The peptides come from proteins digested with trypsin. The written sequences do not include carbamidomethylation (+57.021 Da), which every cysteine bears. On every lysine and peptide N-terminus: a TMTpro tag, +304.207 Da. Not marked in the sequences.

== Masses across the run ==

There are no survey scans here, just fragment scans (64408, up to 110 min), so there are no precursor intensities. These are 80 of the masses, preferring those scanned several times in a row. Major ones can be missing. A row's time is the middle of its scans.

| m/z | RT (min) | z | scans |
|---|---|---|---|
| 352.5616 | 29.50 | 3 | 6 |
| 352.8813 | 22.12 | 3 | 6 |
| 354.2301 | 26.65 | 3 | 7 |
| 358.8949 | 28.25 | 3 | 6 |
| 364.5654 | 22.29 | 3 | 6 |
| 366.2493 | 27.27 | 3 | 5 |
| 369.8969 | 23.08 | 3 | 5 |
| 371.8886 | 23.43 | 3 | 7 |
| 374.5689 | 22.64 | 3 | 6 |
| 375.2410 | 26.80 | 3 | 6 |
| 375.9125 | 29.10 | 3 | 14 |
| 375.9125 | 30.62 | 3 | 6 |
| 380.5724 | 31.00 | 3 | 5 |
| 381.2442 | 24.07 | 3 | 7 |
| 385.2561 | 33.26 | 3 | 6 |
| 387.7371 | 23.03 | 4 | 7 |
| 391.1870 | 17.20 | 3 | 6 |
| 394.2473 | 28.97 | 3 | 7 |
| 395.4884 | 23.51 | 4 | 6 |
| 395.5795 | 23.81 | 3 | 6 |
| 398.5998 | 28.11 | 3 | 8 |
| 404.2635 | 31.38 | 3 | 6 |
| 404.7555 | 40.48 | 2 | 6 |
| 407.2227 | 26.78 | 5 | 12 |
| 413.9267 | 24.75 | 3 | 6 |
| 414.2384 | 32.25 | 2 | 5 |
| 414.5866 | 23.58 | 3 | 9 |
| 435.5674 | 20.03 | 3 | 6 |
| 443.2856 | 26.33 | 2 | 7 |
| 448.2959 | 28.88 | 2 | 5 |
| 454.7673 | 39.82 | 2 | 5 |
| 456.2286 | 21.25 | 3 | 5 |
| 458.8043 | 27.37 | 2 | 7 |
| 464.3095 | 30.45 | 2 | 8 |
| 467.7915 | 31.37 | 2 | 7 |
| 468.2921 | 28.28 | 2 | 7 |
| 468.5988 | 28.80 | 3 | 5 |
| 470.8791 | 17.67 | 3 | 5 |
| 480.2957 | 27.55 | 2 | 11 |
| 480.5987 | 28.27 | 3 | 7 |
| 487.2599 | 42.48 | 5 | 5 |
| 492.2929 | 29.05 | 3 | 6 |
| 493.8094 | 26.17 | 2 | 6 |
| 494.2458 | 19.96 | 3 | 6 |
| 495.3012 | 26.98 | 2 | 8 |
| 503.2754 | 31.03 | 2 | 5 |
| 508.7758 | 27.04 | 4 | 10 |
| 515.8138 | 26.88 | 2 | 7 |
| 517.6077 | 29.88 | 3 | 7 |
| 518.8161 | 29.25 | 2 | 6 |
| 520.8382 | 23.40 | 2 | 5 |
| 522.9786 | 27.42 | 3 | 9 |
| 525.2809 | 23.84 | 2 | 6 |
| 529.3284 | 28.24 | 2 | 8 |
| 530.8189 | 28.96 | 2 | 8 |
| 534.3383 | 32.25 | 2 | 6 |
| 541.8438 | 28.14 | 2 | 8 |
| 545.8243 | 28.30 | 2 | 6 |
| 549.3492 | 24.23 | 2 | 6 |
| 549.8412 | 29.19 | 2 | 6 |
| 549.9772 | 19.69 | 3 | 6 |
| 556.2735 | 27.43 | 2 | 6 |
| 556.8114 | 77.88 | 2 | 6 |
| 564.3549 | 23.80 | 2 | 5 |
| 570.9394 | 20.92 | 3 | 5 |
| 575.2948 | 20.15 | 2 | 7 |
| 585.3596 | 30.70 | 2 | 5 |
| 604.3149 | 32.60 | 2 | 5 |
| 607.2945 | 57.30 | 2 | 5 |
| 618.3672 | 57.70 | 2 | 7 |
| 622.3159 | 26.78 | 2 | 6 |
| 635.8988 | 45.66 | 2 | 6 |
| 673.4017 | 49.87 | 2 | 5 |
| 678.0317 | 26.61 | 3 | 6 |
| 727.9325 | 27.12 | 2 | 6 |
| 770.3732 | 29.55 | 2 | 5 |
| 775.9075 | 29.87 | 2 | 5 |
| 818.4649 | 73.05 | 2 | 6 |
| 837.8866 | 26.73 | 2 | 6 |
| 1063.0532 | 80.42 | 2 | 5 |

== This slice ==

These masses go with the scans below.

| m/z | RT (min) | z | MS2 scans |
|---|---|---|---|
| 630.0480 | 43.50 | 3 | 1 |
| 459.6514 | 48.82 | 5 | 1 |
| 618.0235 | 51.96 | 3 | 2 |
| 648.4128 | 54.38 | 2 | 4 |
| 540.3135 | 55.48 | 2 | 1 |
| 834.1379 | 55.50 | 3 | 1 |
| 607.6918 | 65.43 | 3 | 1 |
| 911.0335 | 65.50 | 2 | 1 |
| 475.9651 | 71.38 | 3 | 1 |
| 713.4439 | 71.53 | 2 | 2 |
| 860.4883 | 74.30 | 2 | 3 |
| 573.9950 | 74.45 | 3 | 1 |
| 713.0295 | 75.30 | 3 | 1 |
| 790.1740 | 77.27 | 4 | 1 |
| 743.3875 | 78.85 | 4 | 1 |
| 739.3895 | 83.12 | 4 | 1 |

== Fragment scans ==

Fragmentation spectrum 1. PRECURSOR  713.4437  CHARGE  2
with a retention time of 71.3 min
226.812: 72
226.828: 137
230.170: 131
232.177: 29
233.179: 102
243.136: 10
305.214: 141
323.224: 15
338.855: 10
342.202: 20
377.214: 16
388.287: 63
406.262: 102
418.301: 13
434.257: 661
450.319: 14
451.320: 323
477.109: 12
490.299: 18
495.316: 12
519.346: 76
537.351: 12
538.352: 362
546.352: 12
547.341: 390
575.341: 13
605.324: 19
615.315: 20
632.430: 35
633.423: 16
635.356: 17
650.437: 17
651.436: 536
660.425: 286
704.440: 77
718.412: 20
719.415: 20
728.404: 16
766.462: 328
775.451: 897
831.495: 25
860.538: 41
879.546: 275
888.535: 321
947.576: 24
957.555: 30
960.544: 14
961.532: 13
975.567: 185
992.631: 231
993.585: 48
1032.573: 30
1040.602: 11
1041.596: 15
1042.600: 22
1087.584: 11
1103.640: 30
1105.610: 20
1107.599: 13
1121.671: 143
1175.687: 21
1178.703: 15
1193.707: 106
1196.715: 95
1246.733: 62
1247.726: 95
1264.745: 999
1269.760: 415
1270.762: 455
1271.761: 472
Fragment ions: tag ion = 305.214; internal-ILD = 342.202; a1 = 406.262; b1 = 434.257; y1 = 451.320; a2 = 519.346; y2 = 538.352; b2 = 547.341; a3 = 632.430; y3-H2O = 633.423; y3 = 651.436; b3 = 660.425; parent-H2O^2+ = 704.440; y4 = 766.462; b4 = 775.451; a5 = 860.538; y5 = 879.546; b5 = 888.535; a6 = 947.576; b6-H2O = 957.555; b6 = 975.567; y6 = 992.631
Match: EILDLSK
Estimated probability: 60%
Next best: EIIDLSK - 35%
These differ only by I and L, which have the same mass.

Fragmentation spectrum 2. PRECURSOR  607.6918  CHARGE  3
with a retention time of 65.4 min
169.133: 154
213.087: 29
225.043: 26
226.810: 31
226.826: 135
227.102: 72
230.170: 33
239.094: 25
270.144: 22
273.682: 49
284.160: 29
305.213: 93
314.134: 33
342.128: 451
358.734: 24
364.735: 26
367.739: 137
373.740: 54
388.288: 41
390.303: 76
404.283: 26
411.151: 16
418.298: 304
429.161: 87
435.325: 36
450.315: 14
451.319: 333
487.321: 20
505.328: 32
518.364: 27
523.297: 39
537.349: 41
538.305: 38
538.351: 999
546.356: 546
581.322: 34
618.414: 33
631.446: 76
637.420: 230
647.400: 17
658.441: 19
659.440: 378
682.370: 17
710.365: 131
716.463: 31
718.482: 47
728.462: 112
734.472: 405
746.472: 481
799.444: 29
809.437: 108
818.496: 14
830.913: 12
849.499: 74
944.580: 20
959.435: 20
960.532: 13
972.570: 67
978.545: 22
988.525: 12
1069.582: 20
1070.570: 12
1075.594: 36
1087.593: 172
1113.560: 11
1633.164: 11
Fragment ions: internal-DP = 213.087; internal-PE = 227.102; internal-PVS = 284.160; tag ion = 305.213; internal-SPE = 314.134; internal-PED = 342.128; y4-H2O^2+ = 358.734; y4^2+ = 367.739; a1 = 390.303; b1 = 418.298; internal-SPED = 429.161; y1 = 451.319; a2 = 518.364; y7^2+ = 538.305; y2 = 538.351; b2 = 546.356; a3 = 631.446; y3 = 637.420; b3 = 659.440; y4-H2O = 716.463; a4 = 718.482; b4-H2O = 728.462; y4 = 734.472; b4 = 746.472; y5 = 849.499; y6-H2O = 960.532; b6 = 972.570; y6 = 978.545; b7-H2O = 1069.582; b7-NH3 = 1070.570; y7 = 1075.594; b7 = 1087.593
Match: IQISPEDPVSK
Estimated probability: 99%
Next best: -

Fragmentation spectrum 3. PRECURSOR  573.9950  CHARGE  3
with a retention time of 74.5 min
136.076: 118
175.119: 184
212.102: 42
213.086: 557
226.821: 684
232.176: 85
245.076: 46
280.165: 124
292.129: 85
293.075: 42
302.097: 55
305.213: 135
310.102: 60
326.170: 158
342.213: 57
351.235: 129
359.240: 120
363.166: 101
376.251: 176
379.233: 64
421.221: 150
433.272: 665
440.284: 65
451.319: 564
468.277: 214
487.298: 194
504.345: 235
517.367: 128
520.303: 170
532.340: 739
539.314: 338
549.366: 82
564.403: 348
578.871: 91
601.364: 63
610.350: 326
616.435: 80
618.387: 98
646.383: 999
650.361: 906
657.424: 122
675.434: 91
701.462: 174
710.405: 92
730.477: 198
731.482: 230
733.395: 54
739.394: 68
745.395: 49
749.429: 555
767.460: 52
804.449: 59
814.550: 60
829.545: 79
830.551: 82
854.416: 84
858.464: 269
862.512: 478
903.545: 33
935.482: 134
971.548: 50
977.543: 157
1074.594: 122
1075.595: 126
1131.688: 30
Fragment ions: Y immonium = 136.076; y1 = 175.119; internal-NP = 212.102; internal-PD = 213.086; internal-YQ = 292.129; tag ion = 305.213; internal-PDL = 326.170; y3-NH3 = 342.213; y3 = 359.240; internal-YQA = 363.166; b1 = 376.251; b2 = 433.272; y4 = 487.298; a3 = 504.345; b3 = 532.340; a4 = 618.387; b4 = 646.383; y5 = 650.361; y6 = 749.429; b6 = 858.464; y7 = 862.512; b7 = 971.548; y8 = 977.543; y9 = 1074.594; y9 isotope = 1075.595
Match: AGVNPDLVYQAIR
Estimated probability: 99%
Next best: -
Likely interfering peptide: YAAEDADVTLQLHLK (4+), giving y1 = 451.319; b2 = 539.314; y2 = 564.403; b3 = 610.350; y3 = 701.462; b4 = 739.394; y4 = 814.550; b5 = 854.416

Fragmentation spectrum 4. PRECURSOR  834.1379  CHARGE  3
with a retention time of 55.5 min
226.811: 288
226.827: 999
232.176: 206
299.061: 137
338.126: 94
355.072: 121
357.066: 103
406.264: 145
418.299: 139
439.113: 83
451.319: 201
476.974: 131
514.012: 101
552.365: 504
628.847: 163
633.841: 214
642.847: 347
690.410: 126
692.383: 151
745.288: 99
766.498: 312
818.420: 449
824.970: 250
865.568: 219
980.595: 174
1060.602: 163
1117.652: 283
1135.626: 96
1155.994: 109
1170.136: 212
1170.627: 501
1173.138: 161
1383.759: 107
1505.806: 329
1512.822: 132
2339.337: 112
Fragment ions: b1 = 418.299; y1 = 451.319; y2 = 552.365; b10-H2O^2+ = 633.841; b10^2+ = 642.847; b5 = 690.410; b11^2+ = 692.383; y4 = 766.498; b13^2+ = 818.420; y5 = 865.568; y6 = 980.595; b8 = 1060.602; y7 = 1117.652; b11 = 1383.759
Match: ISGAGIQESHVHDVTITK
Estimated probability: 99%
Next best: -

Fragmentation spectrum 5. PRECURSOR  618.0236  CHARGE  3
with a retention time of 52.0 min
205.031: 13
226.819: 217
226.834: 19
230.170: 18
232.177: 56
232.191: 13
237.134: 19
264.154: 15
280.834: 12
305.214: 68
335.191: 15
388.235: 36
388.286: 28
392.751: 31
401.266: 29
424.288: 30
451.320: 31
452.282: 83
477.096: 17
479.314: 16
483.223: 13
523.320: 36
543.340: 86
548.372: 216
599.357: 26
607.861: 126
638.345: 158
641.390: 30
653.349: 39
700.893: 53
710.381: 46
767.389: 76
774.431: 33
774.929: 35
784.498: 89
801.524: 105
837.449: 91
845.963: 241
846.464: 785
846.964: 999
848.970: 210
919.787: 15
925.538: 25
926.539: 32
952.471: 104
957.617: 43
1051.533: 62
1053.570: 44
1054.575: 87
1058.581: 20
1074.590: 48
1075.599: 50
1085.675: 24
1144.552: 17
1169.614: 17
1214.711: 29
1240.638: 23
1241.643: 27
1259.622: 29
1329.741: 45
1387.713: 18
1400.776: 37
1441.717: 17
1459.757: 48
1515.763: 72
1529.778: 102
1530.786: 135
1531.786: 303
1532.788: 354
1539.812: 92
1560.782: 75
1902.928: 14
Fragment ions: tag ion = 305.214; y4-NH3^2+ = 392.751; y4^2+ = 401.266; a1 = 424.288; y1 = 451.320; b1 = 452.282; y6^2+ = 479.314; b2 = 523.320; y7^2+ = 543.340; y2 = 548.372; y8^2+ = 607.861; b3 = 638.345; y10^2+ = 700.893; b4 = 767.389; y4-NH3 = 784.498; y4 = 801.524; b6 = 952.471; y6 = 957.617; b7 = 1051.533; y7 = 1085.675; y8 = 1214.711; y9 = 1329.741; y10 = 1400.776
Match: FADEQGVPRPK
Estimated probability: 99%
Next best: -

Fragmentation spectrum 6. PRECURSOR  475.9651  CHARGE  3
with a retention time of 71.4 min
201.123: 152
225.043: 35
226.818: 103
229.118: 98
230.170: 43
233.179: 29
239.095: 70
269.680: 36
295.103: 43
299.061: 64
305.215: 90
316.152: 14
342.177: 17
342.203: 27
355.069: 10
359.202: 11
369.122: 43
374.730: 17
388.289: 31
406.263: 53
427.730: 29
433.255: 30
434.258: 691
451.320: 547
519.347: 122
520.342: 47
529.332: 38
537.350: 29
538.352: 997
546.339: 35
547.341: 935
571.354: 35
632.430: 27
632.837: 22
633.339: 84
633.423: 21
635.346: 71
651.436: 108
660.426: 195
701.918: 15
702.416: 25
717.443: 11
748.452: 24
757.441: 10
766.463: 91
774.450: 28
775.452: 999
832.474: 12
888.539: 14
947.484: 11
Fragment ions: internal-LS = 201.123; internal-LD = 229.118; y2^2+ = 269.680; tag ion = 305.215; internal-DLS = 316.152; internal-ILD = 342.203; y4-H2O^2+ = 374.730; a1 = 406.263; b1 = 434.258; y1 = 451.320; a2 = 519.347; y2-H2O = 520.342; b2-H2O = 529.332; y2 = 538.352; b2 = 547.341; a3 = 632.430; y3-H2O = 633.423; y3 = 651.436; b3 = 660.426; y4-H2O = 748.452; b4-H2O = 757.441; y4 = 766.463; b4 = 775.452; b5 = 888.539
Match: EILDLSK
Estimated probability: 60%
Next best: EIIDLSK - 35%
These differ only by I and L, which have the same mass.

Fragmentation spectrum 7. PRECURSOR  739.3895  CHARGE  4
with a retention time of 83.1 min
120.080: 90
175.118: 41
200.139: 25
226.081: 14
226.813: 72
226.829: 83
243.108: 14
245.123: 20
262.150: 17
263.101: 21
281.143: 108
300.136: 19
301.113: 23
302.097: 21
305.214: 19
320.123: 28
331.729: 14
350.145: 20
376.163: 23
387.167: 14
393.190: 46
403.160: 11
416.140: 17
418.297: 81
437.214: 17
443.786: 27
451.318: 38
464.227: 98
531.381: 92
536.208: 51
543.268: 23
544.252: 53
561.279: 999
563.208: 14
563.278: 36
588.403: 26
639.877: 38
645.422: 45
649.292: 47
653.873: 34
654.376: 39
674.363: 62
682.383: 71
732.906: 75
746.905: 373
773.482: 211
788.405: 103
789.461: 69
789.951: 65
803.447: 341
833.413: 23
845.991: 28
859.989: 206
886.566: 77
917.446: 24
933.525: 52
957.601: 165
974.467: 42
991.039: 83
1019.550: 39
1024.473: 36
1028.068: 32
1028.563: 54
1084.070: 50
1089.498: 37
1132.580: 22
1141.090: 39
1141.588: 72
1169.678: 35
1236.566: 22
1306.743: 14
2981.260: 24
Fragment ions: F immonium = 120.080; y1 = 175.118; internal-GGQ = 243.108; y2-NH3 = 245.123; y2 = 262.150; internal-FD = 263.101; y5^2+ = 281.143; internal-PAM = 300.136; internal-GEN = 301.113; internal-DGE = 302.097; tag ion = 305.214; internal-FDG = 320.123; internal-PDH = 350.145; y3-NH3 = 376.163; internal-PAMS = 387.167; y3 = 393.190; internal-DGEN = 416.140; b1 = 418.297; internal-HGEI = 437.214; y4 = 464.227; b2 = 531.381; internal-PDHGE = 536.208; y5-H2O = 543.268; y5-NH3 = 544.252; y5 = 561.279; b3 = 588.403; b4 = 645.422; internal-PDHGEI = 649.292; b10^2+ = 653.873; b10^2+ isotope = 654.376; y6 = 674.363; b11^2+ = 682.383; b12^2+ = 746.905; b5 = 773.482; y7 = 788.405; b13^2+ = 803.447; b14^2+ = 859.989; b6 = 886.566; y8 = 917.446; b15^2+ = 933.525; b7 = 957.601; y9 = 974.467; b16^2+ = 991.039; b17^2+ = 1019.550; b18^2+ = 1084.070; y10 = 1089.498; b19-NH3^2+ = 1132.580; b19^2+ = 1141.090; b19^2+ isotope = 1141.588; b9 = 1169.678; y11 = 1236.566; b10 = 1306.743
Match: LIGGQIAPDHGEILFDGENIPAMSR
Estimated probability: 99%
Next best: -

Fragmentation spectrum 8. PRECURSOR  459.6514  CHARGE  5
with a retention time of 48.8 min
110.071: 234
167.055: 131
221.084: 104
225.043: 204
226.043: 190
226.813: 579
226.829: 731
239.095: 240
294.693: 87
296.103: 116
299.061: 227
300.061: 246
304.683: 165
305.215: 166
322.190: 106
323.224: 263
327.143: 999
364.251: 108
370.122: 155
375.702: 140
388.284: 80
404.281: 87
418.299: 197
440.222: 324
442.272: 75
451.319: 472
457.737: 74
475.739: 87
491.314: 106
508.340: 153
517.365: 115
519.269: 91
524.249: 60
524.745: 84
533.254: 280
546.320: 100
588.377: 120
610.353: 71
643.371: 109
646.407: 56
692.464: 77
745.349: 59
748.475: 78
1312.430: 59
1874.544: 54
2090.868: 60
Fragment ions: H immonium = 110.071; y2^2+ = 294.693; tag ion = 305.215; b1 = 404.281; y1 = 451.319; b6^2+ = 457.737; b2 = 491.314; y2 = 588.377
Match: VSHGNDWHEIQVHK
Estimated probability: 80%
Next best: -

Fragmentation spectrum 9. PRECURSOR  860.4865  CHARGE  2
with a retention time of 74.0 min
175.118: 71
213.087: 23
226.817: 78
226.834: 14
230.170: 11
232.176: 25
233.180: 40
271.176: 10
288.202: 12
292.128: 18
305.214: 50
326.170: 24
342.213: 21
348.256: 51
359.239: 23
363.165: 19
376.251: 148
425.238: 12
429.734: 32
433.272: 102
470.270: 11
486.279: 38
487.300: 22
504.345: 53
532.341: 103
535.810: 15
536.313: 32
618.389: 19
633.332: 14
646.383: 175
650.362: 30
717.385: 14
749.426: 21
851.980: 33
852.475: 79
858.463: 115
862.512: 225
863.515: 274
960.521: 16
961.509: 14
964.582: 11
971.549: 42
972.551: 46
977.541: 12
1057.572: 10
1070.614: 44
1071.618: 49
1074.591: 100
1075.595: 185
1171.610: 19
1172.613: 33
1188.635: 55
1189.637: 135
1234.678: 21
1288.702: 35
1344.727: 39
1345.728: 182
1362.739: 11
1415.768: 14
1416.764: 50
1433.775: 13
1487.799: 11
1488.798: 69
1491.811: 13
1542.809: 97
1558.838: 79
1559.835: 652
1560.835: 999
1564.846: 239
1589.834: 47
The same neutral mass as scan 3, in a different charge state and at about the same time. Recurring here: scan 3's y1, y3, y4, y5, y6, y7, y8 and y9.
Fragment ions: y1 = 175.118; y2-NH3 = 271.176; y2 = 288.202; tag ion = 305.214; internal-PDL = 326.170; y3-NH3 = 342.213; a1 = 348.256; y3 = 359.239; internal-YQA = 363.165; b1 = 376.251; internal-PDLV = 425.238; b2 = 433.272; y4-NH3 = 470.270; y4 = 487.300; a3 = 504.345; b3 = 532.341; a4 = 618.389; y5-NH3 = 633.332; b4 = 646.383; y5 = 650.362; y6 = 749.426; parent-NH3^2+ = 851.980; b6 = 858.463; y7 = 862.512; y8-NH3 = 960.521; b7 = 971.549; b7 isotope = 972.551; y8 = 977.541; y9-NH3 = 1057.572; b8 = 1070.614; b8 isotope = 1071.618; y9 = 1074.591; y10-NH3 = 1171.610; y10 = 1188.635; y12 = 1344.727
Match: AGVNPDLVYQAIR
Estimated probability: 99%
Next best: -

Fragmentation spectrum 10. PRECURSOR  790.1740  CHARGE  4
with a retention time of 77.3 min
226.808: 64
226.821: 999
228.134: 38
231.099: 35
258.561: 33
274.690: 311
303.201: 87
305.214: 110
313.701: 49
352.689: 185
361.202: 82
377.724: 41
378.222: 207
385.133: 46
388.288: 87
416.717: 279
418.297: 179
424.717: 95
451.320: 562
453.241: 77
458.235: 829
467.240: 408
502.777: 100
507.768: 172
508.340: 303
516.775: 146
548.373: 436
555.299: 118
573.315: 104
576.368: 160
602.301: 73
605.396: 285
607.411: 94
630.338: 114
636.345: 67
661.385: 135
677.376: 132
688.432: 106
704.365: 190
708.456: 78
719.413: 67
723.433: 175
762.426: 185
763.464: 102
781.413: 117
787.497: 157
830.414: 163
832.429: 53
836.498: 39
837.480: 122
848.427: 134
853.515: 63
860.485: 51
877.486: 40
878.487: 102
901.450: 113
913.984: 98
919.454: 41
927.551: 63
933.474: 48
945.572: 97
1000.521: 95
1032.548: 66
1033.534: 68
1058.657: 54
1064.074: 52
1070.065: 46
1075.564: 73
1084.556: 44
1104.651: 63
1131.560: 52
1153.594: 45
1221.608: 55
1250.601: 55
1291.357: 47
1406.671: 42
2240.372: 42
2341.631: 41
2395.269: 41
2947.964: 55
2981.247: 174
Fragment ions: internal-IN = 228.134; internal-ET = 231.099; y2^2+ = 274.690; y3^2+ = 303.201; tag ion = 305.214; b3^2+ = 352.689; b4^2+ = 416.717; y1 = 451.320; b5-H2O^2+ = 458.235; b5^2+ = 467.240; b6-H2O^2+ = 507.768; b6^2+ = 516.775; y2 = 548.373; b7^2+ = 573.315; y3 = 605.396; b8^2+ = 630.338; y4-H2O = 688.432; b3 = 704.365; y5 = 763.464; b4 = 832.429; y6-H2O = 860.485; y6 = 878.487; b5 = 933.474; b6 = 1032.548; b15^2+ = 1033.534
Match: HFDQTVINIIGQHEETIN[Deamidated]GTGPK
Estimated probability: 90%
Next best: -

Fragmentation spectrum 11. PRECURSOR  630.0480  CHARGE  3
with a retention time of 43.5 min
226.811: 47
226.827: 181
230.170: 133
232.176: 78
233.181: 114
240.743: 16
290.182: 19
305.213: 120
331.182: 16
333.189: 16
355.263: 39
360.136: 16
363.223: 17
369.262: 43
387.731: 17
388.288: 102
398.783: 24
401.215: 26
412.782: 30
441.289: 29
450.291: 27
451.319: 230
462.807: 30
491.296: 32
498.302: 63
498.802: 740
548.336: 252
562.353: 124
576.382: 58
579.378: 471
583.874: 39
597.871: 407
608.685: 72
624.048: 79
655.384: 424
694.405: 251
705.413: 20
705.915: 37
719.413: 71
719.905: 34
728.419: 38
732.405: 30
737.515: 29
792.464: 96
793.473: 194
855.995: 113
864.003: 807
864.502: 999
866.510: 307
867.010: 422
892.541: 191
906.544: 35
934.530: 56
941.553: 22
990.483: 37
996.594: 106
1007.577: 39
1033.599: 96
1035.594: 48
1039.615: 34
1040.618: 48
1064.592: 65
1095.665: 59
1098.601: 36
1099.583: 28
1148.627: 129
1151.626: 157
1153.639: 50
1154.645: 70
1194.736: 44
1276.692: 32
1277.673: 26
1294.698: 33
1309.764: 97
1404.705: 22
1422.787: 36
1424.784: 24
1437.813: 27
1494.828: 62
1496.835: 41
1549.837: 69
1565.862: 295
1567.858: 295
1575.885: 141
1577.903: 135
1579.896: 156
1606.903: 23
Fragment ions: tag ion = 305.213; b1^2+ = 369.262; b2^2+ = 412.782; b3^2+ = 441.289; y1 = 451.319; b4^2+ = 498.802; b5^2+ = 548.336; y2-NH3 = 562.353; y2 = 579.378; b6^2+ = 597.871; parent-H2O^3+ = 624.048; b7^2+ = 655.384; y3 = 694.405; b8^2+ = 719.413; b1 = 737.515; y4 = 793.473; y5 = 892.541; b4 = 996.594; y6 = 1007.577; y7 = 1064.592; b5 = 1095.665; y8 = 1151.626; b6 = 1194.736; b7 = 1309.764; b8 = 1437.813
Match: KSGDVVDQK
Estimated probability: 99%
Next best: -

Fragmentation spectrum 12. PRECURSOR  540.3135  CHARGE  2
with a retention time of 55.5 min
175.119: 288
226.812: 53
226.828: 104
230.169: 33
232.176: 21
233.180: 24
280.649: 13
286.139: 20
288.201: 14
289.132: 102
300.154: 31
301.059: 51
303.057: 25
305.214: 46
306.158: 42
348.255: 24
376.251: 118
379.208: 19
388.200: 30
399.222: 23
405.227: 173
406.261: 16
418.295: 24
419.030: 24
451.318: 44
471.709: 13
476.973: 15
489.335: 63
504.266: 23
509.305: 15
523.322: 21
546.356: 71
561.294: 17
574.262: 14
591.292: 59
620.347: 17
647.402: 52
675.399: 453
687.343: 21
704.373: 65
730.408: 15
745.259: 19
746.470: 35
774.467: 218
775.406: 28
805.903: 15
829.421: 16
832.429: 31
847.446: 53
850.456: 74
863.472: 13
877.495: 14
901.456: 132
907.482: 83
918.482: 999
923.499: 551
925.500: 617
Fragment ions: y1 = 175.119; internal-GEV = 286.139; y2-NH3 = 289.132; internal-LGE = 300.154; tag ion = 305.214; y2 = 306.158; a1 = 348.255; b1 = 376.251; y3-NH3 = 388.200; internal-LGEV = 399.222; y3 = 405.227; b2 = 489.335; b3 = 546.356; y5-NH3 = 574.262; y5 = 591.292; a4 = 647.402; b4 = 675.399; y6-NH3 = 687.343; y6 = 704.373; a5 = 746.470; b5 = 774.467
Match: ALGEVMR
Estimated probability: 99%
Next best: -

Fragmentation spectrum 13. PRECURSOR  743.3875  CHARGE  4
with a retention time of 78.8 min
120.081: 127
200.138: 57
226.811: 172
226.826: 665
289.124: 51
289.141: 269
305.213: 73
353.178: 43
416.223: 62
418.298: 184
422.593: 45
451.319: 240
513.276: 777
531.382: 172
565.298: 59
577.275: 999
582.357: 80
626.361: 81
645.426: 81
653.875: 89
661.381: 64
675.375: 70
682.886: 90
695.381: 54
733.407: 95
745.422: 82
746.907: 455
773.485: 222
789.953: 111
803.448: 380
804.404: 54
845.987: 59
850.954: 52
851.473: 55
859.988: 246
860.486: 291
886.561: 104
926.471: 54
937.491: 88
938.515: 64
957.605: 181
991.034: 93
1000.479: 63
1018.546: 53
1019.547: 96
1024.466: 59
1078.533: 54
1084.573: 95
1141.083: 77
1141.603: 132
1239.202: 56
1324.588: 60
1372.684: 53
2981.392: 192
Relative to scan 7, the neutral mass is about 15.99 Da heavier. Shared peaks include that scan's b7, b10^2+, b12^2+, b13^2+, b14^2+, b16^2+, b17^2+ and b19^2+. Shifted by that mass, divided by the ion's charge: that scan's y5 to 577.275, y5^2+ to 289.141, y7 to 804.404.
Fragment ions: F immonium = 120.081; y5^2+ = 289.141; tag ion = 305.213; y4-CH4SO = 416.223; b1 = 418.298; y5-CH4SO = 513.276; b2 = 531.382; y5 = 577.275; y6-CH4SO = 626.361; b4 = 645.426; b10^2+ = 653.875; b12^2+ = 746.907; b5 = 773.485; b13^2+ = 803.448; y7 = 804.404; b14-NH3^2+ = 851.473; b14^2+ = 859.988; b14^2+ isotope = 860.486; b6 = 886.561; y9-CH4SO = 926.471; b7 = 957.605; b16^2+ = 991.034; b17^2+ = 1019.547; b19^2+ = 1141.083
Match: LIGGQIAPDHGEILFDGENIPAM[Oxidation]SR
Estimated probability: 99%
Next best: -

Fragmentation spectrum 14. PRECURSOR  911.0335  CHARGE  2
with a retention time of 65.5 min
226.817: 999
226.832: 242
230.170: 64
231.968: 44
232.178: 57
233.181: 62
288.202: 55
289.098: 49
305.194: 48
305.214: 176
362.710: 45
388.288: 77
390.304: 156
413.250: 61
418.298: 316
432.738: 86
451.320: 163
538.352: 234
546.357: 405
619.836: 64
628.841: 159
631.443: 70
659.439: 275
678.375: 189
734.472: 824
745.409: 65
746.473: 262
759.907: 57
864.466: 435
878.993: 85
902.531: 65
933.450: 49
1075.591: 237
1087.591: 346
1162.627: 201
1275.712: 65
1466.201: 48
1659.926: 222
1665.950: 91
Same neutral mass as scan 2, in a different charge state and at about the same time. Shared peaks include that scan's b2, b3, b4, b7, y1, y2, y4 and y7.
Fragment ions: tag ion = 305.214; a1 = 390.304; b1 = 418.298; y1 = 451.320; y2 = 538.352; b2 = 546.357; a3 = 631.443; b3 = 659.439; y4 = 734.472; b4 = 746.473; y7 = 1075.591; b7 = 1087.591; y8 = 1162.627; y9 = 1275.712
Match: IQISPEDPVSK
Estimated probability: 99%
Next best: -

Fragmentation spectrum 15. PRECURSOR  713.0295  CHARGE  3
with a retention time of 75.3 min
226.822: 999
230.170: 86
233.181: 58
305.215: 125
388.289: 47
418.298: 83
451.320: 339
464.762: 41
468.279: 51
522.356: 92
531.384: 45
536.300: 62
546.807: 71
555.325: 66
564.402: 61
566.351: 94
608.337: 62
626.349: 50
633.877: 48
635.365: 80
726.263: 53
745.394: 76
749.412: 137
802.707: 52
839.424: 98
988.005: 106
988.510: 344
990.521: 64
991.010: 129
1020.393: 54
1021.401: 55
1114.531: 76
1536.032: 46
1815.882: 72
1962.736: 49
Fragment ions: tag ion = 305.215; y1 = 451.320; b3 = 536.300; y2 = 566.351; b4 = 635.365; b5 = 749.412; b8 = 1114.531
Match: SSGVNYSDFYFDK
Estimated probability: 99%
Next best: -

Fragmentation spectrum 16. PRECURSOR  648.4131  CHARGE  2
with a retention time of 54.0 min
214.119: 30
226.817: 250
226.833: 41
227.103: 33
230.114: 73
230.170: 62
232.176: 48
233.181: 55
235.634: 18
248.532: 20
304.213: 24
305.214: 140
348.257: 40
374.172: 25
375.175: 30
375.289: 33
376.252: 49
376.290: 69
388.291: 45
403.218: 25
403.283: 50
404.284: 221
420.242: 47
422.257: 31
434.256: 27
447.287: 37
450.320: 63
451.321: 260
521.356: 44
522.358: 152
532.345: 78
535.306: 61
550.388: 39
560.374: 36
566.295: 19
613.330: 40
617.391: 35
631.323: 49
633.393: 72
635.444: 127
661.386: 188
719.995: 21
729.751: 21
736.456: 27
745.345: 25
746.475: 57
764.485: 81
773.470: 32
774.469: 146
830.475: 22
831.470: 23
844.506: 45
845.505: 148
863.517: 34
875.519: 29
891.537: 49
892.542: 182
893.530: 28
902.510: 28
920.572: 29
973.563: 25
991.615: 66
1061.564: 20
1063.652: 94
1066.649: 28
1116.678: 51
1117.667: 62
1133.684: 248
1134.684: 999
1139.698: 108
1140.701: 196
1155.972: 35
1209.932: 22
Fragment ions: tag ion = 305.214; a1 = 348.257; b1 = 376.252; b2 = 447.287; y1 = 451.321; y2 = 550.388; b3 = 560.374; b4 = 617.391; y4 = 736.456; b6 = 845.505; y6 = 920.572
Match: AALGEVK
Estimated probability: 75%
Next best: -

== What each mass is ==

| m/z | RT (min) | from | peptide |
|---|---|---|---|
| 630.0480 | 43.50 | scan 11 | KSGDVVDQK |
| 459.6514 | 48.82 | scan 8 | VSHGNDWHEIQVHK (uncertain) |
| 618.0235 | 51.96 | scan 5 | FADEQGVPRPK |
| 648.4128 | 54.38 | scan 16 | AALGEVK (uncertain) |
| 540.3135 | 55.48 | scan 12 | ALGEVMR |
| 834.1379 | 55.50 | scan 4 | ISGAGIQESHVHDVTITK |
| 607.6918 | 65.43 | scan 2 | IQISPEDPVSK |
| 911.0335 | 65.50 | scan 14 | IQISPEDPVSK |
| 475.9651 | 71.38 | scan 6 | EILDLSK (I or L uncertain) |
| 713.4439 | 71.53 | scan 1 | EILDLSK (I or L uncertain) |
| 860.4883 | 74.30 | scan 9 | AGVNPDLVYQAIR |
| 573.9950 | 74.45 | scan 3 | AGVNPDLVYQAIR |
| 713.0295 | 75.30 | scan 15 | SSGVNYSDFYFDK |
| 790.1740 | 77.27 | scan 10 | HFDQTVINIIGQHEETIN[Deamidated]GTGPK |
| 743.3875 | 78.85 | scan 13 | LIGGQIAPDHGEILFDGENIPAM[Oxidation]SR |
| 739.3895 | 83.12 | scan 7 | LIGGQIAPDHGEILFDGENIPAMSR |